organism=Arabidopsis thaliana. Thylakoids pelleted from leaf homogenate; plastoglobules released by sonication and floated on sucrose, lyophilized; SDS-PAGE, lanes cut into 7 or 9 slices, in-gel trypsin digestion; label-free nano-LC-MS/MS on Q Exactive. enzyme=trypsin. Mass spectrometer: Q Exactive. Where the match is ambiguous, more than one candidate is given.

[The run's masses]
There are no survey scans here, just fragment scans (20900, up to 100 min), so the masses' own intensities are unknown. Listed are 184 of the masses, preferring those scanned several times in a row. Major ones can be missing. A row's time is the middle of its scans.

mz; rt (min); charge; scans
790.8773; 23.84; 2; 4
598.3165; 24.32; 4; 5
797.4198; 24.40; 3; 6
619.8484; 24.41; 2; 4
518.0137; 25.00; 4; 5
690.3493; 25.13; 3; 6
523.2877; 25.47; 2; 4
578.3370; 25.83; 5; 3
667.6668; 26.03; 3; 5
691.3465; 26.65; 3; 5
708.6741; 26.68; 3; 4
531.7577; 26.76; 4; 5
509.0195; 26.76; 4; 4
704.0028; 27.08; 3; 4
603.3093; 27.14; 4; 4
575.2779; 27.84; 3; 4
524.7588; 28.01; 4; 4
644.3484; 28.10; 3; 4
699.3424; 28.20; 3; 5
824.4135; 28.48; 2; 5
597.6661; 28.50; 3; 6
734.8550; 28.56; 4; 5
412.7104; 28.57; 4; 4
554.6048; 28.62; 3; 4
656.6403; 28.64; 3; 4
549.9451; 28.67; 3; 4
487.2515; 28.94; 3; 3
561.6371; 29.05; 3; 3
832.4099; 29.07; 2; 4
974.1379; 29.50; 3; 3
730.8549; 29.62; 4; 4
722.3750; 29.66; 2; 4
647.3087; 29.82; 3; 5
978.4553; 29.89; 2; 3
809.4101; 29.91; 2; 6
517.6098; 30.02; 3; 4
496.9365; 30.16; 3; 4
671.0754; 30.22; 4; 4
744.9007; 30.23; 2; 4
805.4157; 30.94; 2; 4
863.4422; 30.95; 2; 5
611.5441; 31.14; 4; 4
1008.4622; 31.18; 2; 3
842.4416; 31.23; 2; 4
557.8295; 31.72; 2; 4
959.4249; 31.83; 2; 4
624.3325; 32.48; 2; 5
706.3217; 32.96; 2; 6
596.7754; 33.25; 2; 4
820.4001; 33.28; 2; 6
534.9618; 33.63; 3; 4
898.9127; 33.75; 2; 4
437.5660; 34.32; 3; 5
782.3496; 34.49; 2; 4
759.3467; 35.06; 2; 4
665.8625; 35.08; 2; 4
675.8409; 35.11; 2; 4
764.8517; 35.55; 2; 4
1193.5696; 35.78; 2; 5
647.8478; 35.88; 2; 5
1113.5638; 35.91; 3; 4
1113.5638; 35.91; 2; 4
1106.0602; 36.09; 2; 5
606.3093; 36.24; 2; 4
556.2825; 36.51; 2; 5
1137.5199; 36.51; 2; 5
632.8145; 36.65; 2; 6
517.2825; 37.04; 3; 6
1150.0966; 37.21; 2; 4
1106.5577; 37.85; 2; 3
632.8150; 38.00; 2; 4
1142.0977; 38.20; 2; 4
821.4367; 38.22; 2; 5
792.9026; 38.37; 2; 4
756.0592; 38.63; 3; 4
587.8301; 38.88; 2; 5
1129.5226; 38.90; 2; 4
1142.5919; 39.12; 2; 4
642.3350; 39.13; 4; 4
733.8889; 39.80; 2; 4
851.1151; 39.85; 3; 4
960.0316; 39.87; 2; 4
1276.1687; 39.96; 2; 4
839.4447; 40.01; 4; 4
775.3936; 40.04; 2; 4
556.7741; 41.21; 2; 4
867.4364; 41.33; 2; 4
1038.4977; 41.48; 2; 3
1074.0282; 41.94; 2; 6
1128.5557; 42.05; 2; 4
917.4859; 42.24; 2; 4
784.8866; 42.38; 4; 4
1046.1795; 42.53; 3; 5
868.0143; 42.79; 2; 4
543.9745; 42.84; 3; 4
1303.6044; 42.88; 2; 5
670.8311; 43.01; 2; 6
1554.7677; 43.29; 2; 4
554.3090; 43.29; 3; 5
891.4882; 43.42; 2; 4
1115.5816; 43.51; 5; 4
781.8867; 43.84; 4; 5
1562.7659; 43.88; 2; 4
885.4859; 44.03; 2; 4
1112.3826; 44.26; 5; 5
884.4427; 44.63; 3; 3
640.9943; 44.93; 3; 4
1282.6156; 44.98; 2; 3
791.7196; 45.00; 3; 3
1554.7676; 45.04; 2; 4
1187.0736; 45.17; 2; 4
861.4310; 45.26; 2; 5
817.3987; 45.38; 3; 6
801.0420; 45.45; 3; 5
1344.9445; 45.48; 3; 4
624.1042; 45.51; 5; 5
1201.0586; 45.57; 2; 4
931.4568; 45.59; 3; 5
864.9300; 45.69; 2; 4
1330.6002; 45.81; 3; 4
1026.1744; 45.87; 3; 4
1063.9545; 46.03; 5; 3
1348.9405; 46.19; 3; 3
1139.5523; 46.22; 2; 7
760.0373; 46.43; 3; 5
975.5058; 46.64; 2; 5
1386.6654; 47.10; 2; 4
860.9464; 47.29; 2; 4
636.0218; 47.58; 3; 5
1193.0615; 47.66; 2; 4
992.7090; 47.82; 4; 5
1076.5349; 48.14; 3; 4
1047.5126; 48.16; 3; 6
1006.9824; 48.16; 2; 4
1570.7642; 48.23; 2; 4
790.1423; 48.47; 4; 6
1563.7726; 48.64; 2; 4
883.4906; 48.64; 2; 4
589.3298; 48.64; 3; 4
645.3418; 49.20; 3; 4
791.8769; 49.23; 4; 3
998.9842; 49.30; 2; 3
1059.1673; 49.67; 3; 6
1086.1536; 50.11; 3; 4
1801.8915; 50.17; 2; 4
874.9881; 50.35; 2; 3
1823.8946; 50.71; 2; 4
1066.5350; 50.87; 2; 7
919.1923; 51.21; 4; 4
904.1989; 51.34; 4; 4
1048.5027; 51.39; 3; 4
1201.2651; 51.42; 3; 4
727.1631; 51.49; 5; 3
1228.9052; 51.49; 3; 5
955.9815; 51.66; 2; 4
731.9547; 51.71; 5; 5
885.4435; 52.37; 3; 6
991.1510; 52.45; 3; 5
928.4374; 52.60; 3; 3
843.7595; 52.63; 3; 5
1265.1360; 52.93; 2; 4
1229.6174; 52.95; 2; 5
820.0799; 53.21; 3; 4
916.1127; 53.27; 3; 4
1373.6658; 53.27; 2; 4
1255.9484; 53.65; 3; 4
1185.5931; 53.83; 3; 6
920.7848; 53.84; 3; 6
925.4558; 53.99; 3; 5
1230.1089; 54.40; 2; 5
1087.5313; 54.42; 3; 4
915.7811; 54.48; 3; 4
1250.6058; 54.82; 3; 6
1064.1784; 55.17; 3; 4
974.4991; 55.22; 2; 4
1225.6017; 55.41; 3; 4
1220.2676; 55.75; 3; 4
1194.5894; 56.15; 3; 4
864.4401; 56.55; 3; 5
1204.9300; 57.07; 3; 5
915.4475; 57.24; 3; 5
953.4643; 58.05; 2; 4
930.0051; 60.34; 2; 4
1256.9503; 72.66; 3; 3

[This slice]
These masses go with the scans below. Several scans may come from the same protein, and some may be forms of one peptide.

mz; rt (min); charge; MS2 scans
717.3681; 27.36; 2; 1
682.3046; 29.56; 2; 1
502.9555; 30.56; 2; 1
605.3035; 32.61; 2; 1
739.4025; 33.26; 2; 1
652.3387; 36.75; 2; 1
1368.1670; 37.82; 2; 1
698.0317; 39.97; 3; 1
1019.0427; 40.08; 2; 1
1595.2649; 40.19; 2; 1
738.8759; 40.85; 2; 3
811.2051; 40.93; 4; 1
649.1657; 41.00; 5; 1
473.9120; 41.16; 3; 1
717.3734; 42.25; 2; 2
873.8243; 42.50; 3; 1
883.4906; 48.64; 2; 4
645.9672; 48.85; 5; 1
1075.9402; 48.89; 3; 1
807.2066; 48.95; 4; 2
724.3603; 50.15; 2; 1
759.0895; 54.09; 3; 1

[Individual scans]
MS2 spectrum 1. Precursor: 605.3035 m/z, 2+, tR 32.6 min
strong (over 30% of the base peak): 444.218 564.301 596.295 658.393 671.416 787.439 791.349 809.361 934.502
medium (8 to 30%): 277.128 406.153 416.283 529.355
Proposed sequence: QM[Oxidation]FEEILQR, probability 0.99
Fragment annotation: y4 at 529.355; p-H2O(2+) at 596.295; y5 at 658.393; y6 at 787.439; y7 at 934.502

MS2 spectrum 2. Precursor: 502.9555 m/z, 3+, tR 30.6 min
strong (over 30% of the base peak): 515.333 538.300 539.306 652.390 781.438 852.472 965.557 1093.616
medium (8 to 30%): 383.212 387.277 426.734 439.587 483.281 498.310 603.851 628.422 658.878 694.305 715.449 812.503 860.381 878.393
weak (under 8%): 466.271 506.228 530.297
Proposed sequence: TAQLQLAEIK[Formyl]HAR, probability 0.90
Fragment annotation: y3 at 383.212; y7(2+) at 426.734; y8(2+) at 483.281; y9-H2O(2+) at 538.300; y4 at 539.306; y10(2+) at 603.851; y5 at 652.390; y11-H2O(2+) at 658.878; y6 at 781.438; y7 at 852.472; y8 at 965.557; y9 at 1093.616

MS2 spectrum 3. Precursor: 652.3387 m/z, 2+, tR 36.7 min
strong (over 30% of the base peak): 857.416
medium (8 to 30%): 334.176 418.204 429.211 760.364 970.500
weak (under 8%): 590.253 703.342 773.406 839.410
Proposed sequence: GYIIPGLGDAGDR, probability 0.99
Fragment annotation: b3 at 334.176; y4 at 418.204; y9(2+) at 429.211; y6 at 590.253; y7 at 703.342; y8 at 760.364; y9-H2O at 839.410; y9 at 857.416; y10 at 970.500

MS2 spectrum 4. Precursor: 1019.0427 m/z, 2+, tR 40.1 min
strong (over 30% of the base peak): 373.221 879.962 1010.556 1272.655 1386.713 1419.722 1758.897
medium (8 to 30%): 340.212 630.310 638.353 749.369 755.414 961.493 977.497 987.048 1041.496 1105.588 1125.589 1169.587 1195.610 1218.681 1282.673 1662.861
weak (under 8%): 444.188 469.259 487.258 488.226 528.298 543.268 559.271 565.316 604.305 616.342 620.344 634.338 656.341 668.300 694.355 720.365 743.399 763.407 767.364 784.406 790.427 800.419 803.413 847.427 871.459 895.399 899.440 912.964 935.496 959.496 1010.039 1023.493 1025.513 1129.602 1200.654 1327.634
Proposed sequence: LYPGGKFFDPLGLAADPEK with an M+2 precursor, probability 0.99
Fragment annotation: y5 at 559.271; b6 at 616.342; y6 at 630.310; int PGGKFF at 634.338; y7 at 743.399; b7 at 763.407; y8 at 800.419; b17-H2O(2+) at 871.459; y17(2+) at 879.962; y18(2+) at 961.493; y10 at 1010.556; b9 at 1025.513; y11 at 1125.589; y12 at 1272.655; y13 at 1419.722; b16 at 1662.861; y17 at 1758.897

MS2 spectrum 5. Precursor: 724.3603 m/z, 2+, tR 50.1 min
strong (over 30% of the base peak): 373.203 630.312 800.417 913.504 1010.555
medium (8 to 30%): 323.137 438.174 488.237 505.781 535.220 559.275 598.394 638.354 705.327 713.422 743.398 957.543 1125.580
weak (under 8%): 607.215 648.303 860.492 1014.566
Proposed sequence: [Formyl]-FFDPLGLAADPEK, probability 0.90
Fragment annotation: b2 at 323.137; b3 at 438.174; y4 at 488.237; y10(2+) at 505.781; b4 at 535.220; y5 at 559.275; y6 at 630.312; b5 at 648.303; b6 at 705.327; y7 at 743.398; y8 at 800.417; y9 at 913.504; y10 at 1010.555; y11 at 1125.580

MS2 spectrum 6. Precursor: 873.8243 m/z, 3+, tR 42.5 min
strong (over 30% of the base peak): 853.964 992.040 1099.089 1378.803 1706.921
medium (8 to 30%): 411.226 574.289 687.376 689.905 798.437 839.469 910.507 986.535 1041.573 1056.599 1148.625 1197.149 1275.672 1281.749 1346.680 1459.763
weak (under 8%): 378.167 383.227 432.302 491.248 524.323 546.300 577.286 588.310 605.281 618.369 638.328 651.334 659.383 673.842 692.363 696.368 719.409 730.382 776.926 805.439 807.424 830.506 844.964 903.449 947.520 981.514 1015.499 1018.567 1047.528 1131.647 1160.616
Proposed sequence: LIPVDVYLPGC[Carbamidomethyl]PPKPEAIIDAITK, probability 0.90
Fragment annotation: int DVY at 378.167; int PVDV at 411.226; int PVDVY at 574.289; int PVDVYL at 687.376; y14(2+) at 776.926; y22(3+) at 798.437; y15(2+) at 805.439; y16-H2O(2+) at 844.964; y16(2+) at 853.964; y17(2+) at 910.507; y18(2+) at 992.040; y19(2+) at 1041.573; y20(2+) at 1099.089; y21(2+) at 1148.625; y22(2+) at 1197.149; y16 at 1706.921

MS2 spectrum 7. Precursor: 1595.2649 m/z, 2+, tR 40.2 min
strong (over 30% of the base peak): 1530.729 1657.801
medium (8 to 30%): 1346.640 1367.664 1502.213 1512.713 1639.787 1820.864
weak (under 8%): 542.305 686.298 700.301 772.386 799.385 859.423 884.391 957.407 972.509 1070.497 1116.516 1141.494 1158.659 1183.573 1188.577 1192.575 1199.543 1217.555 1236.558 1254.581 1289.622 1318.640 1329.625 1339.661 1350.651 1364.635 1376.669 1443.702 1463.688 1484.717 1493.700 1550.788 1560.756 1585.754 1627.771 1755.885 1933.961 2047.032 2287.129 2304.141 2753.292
Proposed sequence: SPHIGNYDQELLYPPSSTSEISTETFFK with an M+2 precursor, probability 0.99
Fragment annotation: y4 at 542.305; y6 at 772.386; y7 at 859.423; b8 at 884.391; y8 at 972.509; b10 at 1141.494; y10 at 1188.577; b11-H2O at 1236.558; b11 at 1254.581; y11 at 1289.622; a12 at 1339.661; b12-NH3 at 1350.651; b12 at 1367.664; y12 at 1376.669; y13 at 1463.688; y26-NH3(2+) at 1493.700; y26(2+) at 1502.213; b13-H2O at 1512.713; b13 at 1530.729; y14 at 1560.756; p-NH3(2+) at 1585.754; b14 at 1627.771; y15-H2O at 1639.787; y15 at 1657.801; y16 at 1820.864; y17 at 1933.961; y18 at 2047.032; y20-NH3 at 2287.129; y20 at 2304.141; y24 at 2753.292

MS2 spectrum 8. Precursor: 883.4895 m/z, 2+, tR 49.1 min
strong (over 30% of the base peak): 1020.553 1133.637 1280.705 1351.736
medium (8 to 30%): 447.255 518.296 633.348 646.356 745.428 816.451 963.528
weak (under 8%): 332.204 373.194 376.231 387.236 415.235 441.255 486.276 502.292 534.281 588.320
Proposed sequence: LAMVAFLGFAVQAAATGK, probability 0.99
Fragment annotation: int AMVA at 373.194; b4 at 415.235; y5 at 447.255; b5 at 486.276; y6 at 518.296; b6 at 633.348; y7 at 646.356; y8 at 745.428; y9 at 816.451; y10 at 963.528; y11 at 1020.553; y12 at 1133.637; y13 at 1280.705; y14 at 1351.736

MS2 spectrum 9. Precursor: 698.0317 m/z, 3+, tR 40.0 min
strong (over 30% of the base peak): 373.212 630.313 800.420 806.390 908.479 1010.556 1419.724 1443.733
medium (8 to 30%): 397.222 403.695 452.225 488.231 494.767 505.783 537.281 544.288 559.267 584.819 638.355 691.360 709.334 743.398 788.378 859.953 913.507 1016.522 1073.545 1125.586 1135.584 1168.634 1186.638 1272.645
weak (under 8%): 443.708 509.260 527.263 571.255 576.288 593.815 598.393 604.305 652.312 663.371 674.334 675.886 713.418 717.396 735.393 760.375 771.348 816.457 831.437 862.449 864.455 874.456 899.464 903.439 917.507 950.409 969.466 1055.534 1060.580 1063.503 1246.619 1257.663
Relative to scan 5, the neutral mass is about 644.37 Da heavier. Shared peaks include that scan's y4, y6, y7, y8, y9, y10, y10(2+) and y11.
Proposed sequence: LYPGGK[Carbamidomethyl]FFDPLGLAADPEK, probability 0.70
Fragment annotation: y3 at 373.212; int PGGK[Carbamidomethyl] at 397.222; y4 at 488.231; y10(2+) at 505.783; int PGGK[Carbamidomethyl]F at 544.288; y6 at 630.313; int PGGK[Carbamidomethyl]FF at 691.360; y7 at 743.398; y8 at 800.420; y15(2+) at 831.437; y16(2+) at 859.953; y17-H2O(2+) at 899.464; y17(2+) at 908.479; y9 at 913.507; y10 at 1010.556; y11 at 1125.586; y12 at 1272.645; y13 at 1419.724

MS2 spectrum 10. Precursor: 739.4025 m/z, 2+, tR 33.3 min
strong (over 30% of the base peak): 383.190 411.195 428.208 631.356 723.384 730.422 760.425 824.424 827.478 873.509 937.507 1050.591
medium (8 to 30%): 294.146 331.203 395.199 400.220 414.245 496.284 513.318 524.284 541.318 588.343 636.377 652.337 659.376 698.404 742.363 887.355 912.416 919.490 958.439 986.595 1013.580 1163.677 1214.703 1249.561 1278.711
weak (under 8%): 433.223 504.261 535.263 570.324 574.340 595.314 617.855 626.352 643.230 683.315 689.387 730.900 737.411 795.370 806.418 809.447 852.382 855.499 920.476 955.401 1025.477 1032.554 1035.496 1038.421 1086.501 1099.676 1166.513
Proposed sequence: QADLILTAGTVTM[Oxidation]K, probability 0.99
Fragment annotation: y2 at 294.146; y3 at 395.199; b4-NH3 at 411.195; y5 at 595.314; b6-H2O at 636.377; y6 at 652.337; y7-CH4SO at 659.376; y7 at 723.384; p-NH3(2+) at 730.900; y8-CH4SO at 760.425; y8-H2O at 806.418; b8-NH3 at 809.447; y8 at 824.424; y9-CH4SO at 873.509; y9-H2O at 919.490; y9-NH3 at 920.476; y9 at 937.507; y10-CH4SO at 986.595; y10 at 1050.591; y11-CH4SO at 1099.676; y11 at 1163.677; y12-CH4SO at 1214.703; y12 at 1278.711

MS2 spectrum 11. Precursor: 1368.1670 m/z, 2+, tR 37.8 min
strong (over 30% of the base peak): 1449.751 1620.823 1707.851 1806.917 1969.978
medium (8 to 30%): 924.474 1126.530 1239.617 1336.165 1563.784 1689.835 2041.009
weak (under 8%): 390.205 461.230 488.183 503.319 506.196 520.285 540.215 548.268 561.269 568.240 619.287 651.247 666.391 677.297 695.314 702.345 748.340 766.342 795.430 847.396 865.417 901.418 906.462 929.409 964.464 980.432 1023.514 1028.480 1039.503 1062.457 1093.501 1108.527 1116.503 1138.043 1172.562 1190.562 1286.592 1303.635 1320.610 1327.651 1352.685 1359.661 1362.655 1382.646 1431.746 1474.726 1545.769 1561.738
Proposed sequence: FLEASM[Oxidation]AYVSGNPILSDEEYDKLK, probability 0.99
Fragment annotation: b3 at 390.205; b4 at 461.230; y4 at 503.319; b5 at 548.268; y5 at 666.391; b6-H2O at 677.297; b6 at 695.314; b7-CH4SO at 702.345; b7-H2O at 748.340; b7 at 766.342; y6 at 795.430; b8-CH4SO at 865.417; a8 at 901.418; y7-H2O at 906.462; y7 at 924.474; b8 at 929.409; b9 at 1028.480; y8 at 1039.503; y9-H2O at 1108.527; y9 at 1126.530; y20(2+) at 1138.043; y10 at 1239.617; b12 at 1286.592; p-CH4SO(2+) at 1336.165; y11 at 1352.685; p-NH3(2+) at 1359.661; y12-H2O at 1431.746; y12 at 1449.751; y13-H2O at 1545.769; y13 at 1563.784; y14 at 1620.823; y15-H2O at 1689.835; y15 at 1707.851; y16 at 1806.917; y17 at 1969.978; y18 at 2041.009

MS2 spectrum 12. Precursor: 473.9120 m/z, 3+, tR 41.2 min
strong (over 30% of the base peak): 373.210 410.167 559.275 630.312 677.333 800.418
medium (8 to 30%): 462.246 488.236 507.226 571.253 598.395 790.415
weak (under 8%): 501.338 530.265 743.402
Against scan 5, this peptide measures about 27.99 Da lighter. Shared peaks include that scan's y4, y5, y6, y7 and y8. Shifted by that mass: scan 5's b4 to 507.226, b6 to 677.333.
Proposed sequence: FFDPLGLAADPEK, probability 0.99
Fragment annotation: y3 at 373.210; y4 at 488.236; b4 at 507.226; y5 at 559.275; y6 at 630.312; b6 at 677.333; y7 at 743.402; b7 at 790.415; y8 at 800.418

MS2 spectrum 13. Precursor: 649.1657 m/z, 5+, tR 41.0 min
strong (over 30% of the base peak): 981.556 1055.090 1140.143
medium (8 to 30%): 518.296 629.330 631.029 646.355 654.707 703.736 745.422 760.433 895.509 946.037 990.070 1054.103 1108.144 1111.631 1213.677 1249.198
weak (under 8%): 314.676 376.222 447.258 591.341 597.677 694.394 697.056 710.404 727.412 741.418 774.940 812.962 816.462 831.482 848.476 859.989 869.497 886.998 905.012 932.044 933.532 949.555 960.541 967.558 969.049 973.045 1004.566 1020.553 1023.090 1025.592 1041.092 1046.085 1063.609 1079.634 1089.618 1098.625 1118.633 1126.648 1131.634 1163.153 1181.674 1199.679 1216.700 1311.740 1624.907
Relative to scan 8, the neutral mass is about 1475.83 Da heavier. Shared peaks include scan 8's y5, y6, y7, y8, y9 and y11.
Proposed sequence: TAQLQLAEIKHARLAM[Oxidation]VAFLGFAVQAAATGK, probability 0.90
Fragment annotation: y7-H2O(2+) at 314.676; y4 at 376.222; y5 at 447.258; y6 at 518.296; y7-NH3 at 629.330; b17(3+) at 631.029; y7 at 646.355; b18(3+) at 654.707; b19(3+) at 703.736; y8-H2O at 727.412; b20(3+) at 741.418; y8 at 745.422; b21(3+) at 760.433; y9 at 816.462; b17(2+) at 946.037; y19-H2O(2+) at 960.541; b18-NH3(2+) at 973.045; b18(2+) at 981.556; y11 at 1020.553; b19-H2O(2+) at 1046.085; b19(2+) at 1055.090; b20(2+) at 1111.631; b21-NH3(2+) at 1131.634; b21(2+) at 1140.143; b22(2+) at 1213.677; b23(2+) at 1249.198

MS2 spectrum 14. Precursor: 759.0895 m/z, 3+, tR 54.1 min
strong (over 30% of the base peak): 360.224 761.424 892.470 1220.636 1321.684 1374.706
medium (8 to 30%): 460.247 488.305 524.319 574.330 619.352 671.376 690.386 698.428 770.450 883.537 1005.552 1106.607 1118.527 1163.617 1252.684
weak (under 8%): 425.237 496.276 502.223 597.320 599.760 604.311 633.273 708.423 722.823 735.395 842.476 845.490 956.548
Proposed sequence: VFLVDPVLATGGTIMAAMDLLK, probability 0.99
Fragment annotation: b3 at 360.224; int LVDP at 425.237; y4 at 488.305; b5 at 574.330; y5 at 619.352; b6 at 671.376; y6 at 690.386; y7 at 761.424; b7 at 770.450; y17-H2O(2+) at 842.476; b8 at 883.537; y8 at 892.470; y9 at 1005.552; y10 at 1106.607; y11 at 1163.617; y12 at 1220.636; b13-H2O at 1252.684; y13 at 1321.684; y14-H2O at 1374.706

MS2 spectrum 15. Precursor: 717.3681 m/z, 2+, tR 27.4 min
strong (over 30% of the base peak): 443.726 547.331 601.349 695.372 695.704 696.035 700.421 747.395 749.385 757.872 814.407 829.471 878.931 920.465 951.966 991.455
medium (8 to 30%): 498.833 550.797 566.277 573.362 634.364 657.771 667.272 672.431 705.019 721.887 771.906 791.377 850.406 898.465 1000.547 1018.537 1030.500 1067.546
Proposed sequence: not identified

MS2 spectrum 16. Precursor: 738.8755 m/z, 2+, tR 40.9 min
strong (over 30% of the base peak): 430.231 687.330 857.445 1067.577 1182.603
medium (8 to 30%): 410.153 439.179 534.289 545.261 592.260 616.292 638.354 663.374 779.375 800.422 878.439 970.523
Proposed sequence: FFDPLGLAADPE[Carbamidomethyl]K, probability 0.40; else FFDPLGLAADPEK[Carbamidomethyl], probability 0.30
Fragment annotation (best match): y3 at 430.231; y10(2+) at 534.289; y4 at 545.261; y5 at 616.292; y6 at 687.330; y7 at 800.422; y8 at 857.445; y9 at 970.523; y10 at 1067.577; y11 at 1182.603

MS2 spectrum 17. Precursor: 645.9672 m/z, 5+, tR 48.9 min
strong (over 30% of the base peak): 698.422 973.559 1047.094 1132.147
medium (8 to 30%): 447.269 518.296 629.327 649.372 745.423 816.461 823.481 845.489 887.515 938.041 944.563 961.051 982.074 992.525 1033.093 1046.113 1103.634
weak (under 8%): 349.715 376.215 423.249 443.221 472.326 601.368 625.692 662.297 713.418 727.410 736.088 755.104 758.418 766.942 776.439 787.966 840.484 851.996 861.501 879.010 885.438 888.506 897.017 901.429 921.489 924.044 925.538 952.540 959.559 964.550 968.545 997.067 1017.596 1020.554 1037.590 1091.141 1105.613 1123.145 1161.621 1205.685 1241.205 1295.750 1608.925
Relative to scan 13, the neutral mass is about 15.99 Da lighter. The peaks in common include scan 13's y6, y8, y9 and y11. Shifted by that mass, divided by the ion's charge: that scan's b17(2+) to 938.041, b17(3+) to 625.692, b18(2+) to 973.559, b18(3+) to 649.372, b19(2+) to 1047.094.
Proposed sequence: TAQLQLAEIKHARLAMVAFLGFAVQAAATGK, probability 0.90
Fragment annotation: y6 at 518.296; b17(3+) at 625.692; y7-NH3 at 629.327; b18(3+) at 649.372; y8-H2O at 727.410; b20(3+) at 736.088; y8 at 745.423; b21(3+) at 755.104; y9 at 816.461; b16(2+) at 888.506; b17(2+) at 938.041; y19-H2O(2+) at 952.540; b18-H2O(2+) at 964.550; b9 at 968.545; b18(2+) at 973.559; y20(2+) at 997.067; y11 at 1020.554; b19(2+) at 1047.094; b20(2+) at 1103.634; b21-H2O(2+) at 1123.145; b21(2+) at 1132.147; b22(2+) at 1205.685; b23(2+) at 1241.205

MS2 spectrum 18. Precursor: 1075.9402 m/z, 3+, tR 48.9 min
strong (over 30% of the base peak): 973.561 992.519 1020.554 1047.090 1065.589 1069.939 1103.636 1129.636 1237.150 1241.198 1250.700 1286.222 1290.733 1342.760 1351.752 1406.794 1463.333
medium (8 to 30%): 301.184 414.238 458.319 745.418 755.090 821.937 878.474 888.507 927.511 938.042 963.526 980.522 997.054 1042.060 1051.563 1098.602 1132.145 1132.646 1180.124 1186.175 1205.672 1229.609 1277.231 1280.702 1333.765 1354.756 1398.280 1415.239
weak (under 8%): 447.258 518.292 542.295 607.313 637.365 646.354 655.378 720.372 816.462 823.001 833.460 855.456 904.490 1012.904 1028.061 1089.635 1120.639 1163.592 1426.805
The same neutral mass as scan 17, at another charge and at about the same time. Shared peaks include scan 17's b21(2+), b22(2+), b23(2+), y6, y8, y9, y11 and y20(2+).
Proposed sequence: TAQLQLAEIKHARLAMVAFLGFAVQAAATGK, probability 0.99
Fragment annotation: b4 at 414.238; y5 at 447.258; y6 at 518.292; b5 at 542.295; b6-H2O at 637.365; y7 at 646.354; b6 at 655.378; y8 at 745.418; y9 at 816.462; b8 at 855.456; b16(2+) at 888.507; b17(2+) at 938.042; y10 at 963.526; b18(2+) at 973.561; y20(2+) at 997.054; y11 at 1020.554; b19(2+) at 1047.090; y21(2+) at 1065.589; p-H2O(3+) at 1069.939; b20(2+) at 1103.636; y22-H2O(2+) at 1120.639; y22(2+) at 1129.636; b21(2+) at 1132.145; b21(2+) isotope at 1132.646; y23(2+) at 1186.175; b22(2+) at 1205.672; b23(2+) at 1241.198; y24(2+) at 1250.700; y25-H2O(2+) at 1277.231; y13 at 1280.702; y25(2+) at 1286.222; b24(2+) at 1290.733; y26-H2O(2+) at 1333.765; y26(2+) at 1342.760; y14 at 1351.752; b25(2+) at 1354.756; y27-NH3(2+) at 1398.280; y27(2+) at 1406.794; y28(2+) at 1463.333

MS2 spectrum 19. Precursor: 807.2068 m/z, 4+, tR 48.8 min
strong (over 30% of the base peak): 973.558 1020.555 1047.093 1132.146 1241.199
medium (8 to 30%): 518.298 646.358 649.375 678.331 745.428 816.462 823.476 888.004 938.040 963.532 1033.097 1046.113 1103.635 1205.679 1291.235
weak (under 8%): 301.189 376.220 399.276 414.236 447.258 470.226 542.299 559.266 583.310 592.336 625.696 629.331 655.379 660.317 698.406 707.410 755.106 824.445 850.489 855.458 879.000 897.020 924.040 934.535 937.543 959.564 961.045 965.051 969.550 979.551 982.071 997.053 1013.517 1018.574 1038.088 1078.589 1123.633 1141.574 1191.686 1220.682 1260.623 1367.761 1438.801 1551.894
Same neutral mass as scan 18, at another charge and at about the same time. The peaks in common include that scan's y5, y6, y7, y8, y9, y10, y11 and y20(2+).
Proposed sequence: TAQLQLAEIKHARLAMVAFLGFAVQAAATGK, probability 0.99
Fragment annotation: y4 at 376.220; b4 at 414.236; y5 at 447.258; y6 at 518.298; b5 at 542.299; b17(3+) at 625.696; y7-NH3 at 629.331; y7 at 646.358; b18(3+) at 649.375; b6 at 655.379; y8 at 745.428; b21(3+) at 755.106; y9 at 816.462; b8 at 855.458; b17(2+) at 938.040; y10 at 963.532; b18-NH3(2+) at 965.051; b18(2+) at 973.558; y20(2+) at 997.053; y29(3+) at 1018.574; y11 at 1020.555; b19-H2O(2+) at 1038.088; b19(2+) at 1047.093; b20(2+) at 1103.635; b21-NH3(2+) at 1123.633; b21(2+) at 1132.146; b22(2+) at 1205.679; b23(2+) at 1241.199

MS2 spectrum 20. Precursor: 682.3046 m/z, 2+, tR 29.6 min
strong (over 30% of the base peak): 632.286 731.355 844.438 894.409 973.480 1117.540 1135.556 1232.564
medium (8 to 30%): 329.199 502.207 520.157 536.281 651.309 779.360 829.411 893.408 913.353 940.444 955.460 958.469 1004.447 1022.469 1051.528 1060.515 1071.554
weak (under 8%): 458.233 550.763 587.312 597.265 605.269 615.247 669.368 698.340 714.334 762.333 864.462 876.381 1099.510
Proposed sequence: MDGSEIVC[Propionamide]EGPR, probability 0.90
Fragment annotation: y3 at 329.199; y4 at 458.233; y10-NH3(2+) at 550.763; b6-H2O at 615.247; y5 at 632.286; y6-NH3 at 714.334; y6 at 731.355; y7 at 844.438; y8 at 973.480; y9 at 1060.515; y10 at 1117.540; y11 at 1232.564

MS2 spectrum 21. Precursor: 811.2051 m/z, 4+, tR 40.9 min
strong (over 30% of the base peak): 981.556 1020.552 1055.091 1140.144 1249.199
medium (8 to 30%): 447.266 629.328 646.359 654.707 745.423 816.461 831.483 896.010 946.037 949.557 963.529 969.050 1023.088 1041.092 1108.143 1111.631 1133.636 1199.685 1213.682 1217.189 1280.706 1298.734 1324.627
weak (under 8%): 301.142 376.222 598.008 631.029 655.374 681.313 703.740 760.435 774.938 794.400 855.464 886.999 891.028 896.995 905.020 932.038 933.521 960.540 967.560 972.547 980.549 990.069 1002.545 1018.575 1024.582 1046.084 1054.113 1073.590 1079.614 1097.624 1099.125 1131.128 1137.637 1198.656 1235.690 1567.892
The same neutral mass as scan 13, at another charge and at about the same time. Shared peaks include that scan's b21(3+), b22(2+), b23(2+), y4, y7, y8, y9 and y11.
Proposed sequence: TAQLQLAEIKHARLAM[Oxidation]VAFLGFAVQAAATGK, probability 0.90
Fragment annotation: y4 at 376.222; b16(3+) at 598.008; y7-NH3 at 629.328; b17(3+) at 631.029; y7 at 646.359; b18(3+) at 654.707; b6 at 655.374; y8 at 745.423; b21(3+) at 760.435; y9 at 816.461; b8 at 855.464; b17(2+) at 946.037; y19-H2O(2+) at 960.540; y10 at 963.529; b18-H2O(2+) at 972.547; b18(2+) at 981.556; y11-H2O at 1002.545; y11 at 1020.552; b19-H2O(2+) at 1046.084; b19(2+) at 1055.091; y21(2+) at 1073.590; b10-NH3 at 1079.614; b20(2+) at 1111.631; b21-H2O(2+) at 1131.128; y12 at 1133.636; y22(2+) at 1137.637; b21(2+) at 1140.144; b22(2+) at 1213.682; b23(2+) at 1249.199; y13 at 1280.706; b24(2+) at 1298.734

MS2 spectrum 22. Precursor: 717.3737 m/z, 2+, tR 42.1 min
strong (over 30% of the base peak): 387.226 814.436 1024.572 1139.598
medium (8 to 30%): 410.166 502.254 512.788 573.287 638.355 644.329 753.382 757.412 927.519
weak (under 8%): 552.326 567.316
Against scan 12, this peptide measures about 14.02 Da heavier. Moved by the same mass: scan 12's y3 to 387.226, y4 to 502.254, y5 to 573.287, y6 to 644.329, y7 to 757.412.
Proposed sequence: FFDPLGLAADPE[Methyl]K, probability 0.80
Fragment annotation: y3 at 387.226; b3 at 410.166; y4 at 502.254; y10(2+) at 512.788; y5 at 573.287; y6 at 644.329; y7 at 757.412; y8 at 814.436; y9 at 927.519; y10 at 1024.572; y11 at 1139.598

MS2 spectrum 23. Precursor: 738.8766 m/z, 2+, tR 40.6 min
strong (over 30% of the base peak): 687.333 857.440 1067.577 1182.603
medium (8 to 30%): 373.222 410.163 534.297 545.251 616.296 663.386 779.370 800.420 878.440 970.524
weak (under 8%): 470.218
Proposed sequence: FFDPLGLAADPE[Carbamidomethyl]K, probability 0.30; else FFDPLGLAADPEK[Carbamidomethyl], probability 0.25; else FFDPLGLAAD[Carbamidomethyl]PEK, probability 0.20
Fragment annotation (best match): y10(2+) at 534.297; y5 at 616.296; y6 at 687.333; y7 at 800.420; y8 at 857.440; y9 at 970.524; y10 at 1067.577; y11 at 1182.603

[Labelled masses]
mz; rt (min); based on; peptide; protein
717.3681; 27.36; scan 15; unknown; -
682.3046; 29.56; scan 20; MDGSEIVC[Propionamide]EGPR; PGRL1B
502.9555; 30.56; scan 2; TAQLQLAEIK[Formyl]HAR; LHCB4.1
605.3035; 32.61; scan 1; QM[Oxidation]FEEILQR; SG1
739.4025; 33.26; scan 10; QADLILTAGTVTM[Oxidation]K; ndhK
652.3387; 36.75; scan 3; GYIIPGLGDAGDR; UPP
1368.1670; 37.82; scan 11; FLEASM[Oxidation]AYVSGNPILSDEEYDKLK; PGRL1B
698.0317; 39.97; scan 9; LYPGGK[Carbamidomethyl]FFDPLGLAADPEK (uncertain); LHCB4.1, if the peptide is right
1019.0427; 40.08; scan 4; LYPGGKFFDPLGLAADPEK with an M+2 precursor; LHCB4.1
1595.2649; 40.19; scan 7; SPHIGNYDQELLYPPSSTSEISTETFFK with an M+2 precursor; ndhK
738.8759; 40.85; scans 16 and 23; FFDPLGLAADPE[Carbamidomethyl]K (only a guess); LHCB4.1, if the peptide is right
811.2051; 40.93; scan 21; TAQLQLAEIKHARLAM[Oxidation]VAFLGFAVQAAATGK; LHCB4.1
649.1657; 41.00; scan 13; TAQLQLAEIKHARLAM[Oxidation]VAFLGFAVQAAATGK; LHCB4.1
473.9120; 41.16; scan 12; FFDPLGLAADPEK; LHCB4.1
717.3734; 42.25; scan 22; FFDPLGLAADPE[Methyl]K (uncertain); LHCB4.1, if the peptide is right
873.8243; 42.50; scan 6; LIPVDVYLPGC[Carbamidomethyl]PPKPEAIIDAITK; a variant or close relative of ndhK
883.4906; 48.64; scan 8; LAMVAFLGFAVQAAATGK; LHCB4.1
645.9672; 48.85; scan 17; TAQLQLAEIKHARLAMVAFLGFAVQAAATGK; LHCB4.1
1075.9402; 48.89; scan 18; TAQLQLAEIKHARLAMVAFLGFAVQAAATGK; LHCB4.1
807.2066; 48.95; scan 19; TAQLQLAEIKHARLAMVAFLGFAVQAAATGK; LHCB4.1
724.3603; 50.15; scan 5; [Formyl]-FFDPLGLAADPEK; LHCB4.1
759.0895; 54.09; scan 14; VFLVDPVLATGGTIMAAMDLLK; UPP

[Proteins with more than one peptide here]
- Scans 2, 4, 5, 8, 12, 13, 17, 18, 19 and 21: 5 peptides of Chlorophyll a-b binding protein CP29.1, chloroplastic (LHCB4.1, Q07473). These scans cover residues 216-265 of its 290 residues. Scans 9, 16, 22 and 23 may belong here too.
- Scans 3 and 14: 2 peptides of Uracil phosphoribosyltransferase, chloroplastic (UPP, Q9M336). These scans cover residues 207-228 and 274-286 of its 296 residues.
- Scans 6, 7 and 10: 3 peptides of NAD(P)H-quinone oxidoreductase subunit K, chloroplastic (ndhK, P56756) or of its close relatives.
- Scans 11 and 20: 2 peptides of PGR5-like protein 1B, chloroplastic (PGRL1B, Q8GYC7). These scans cover residues 132-155 and 160-171 of its 313 residues.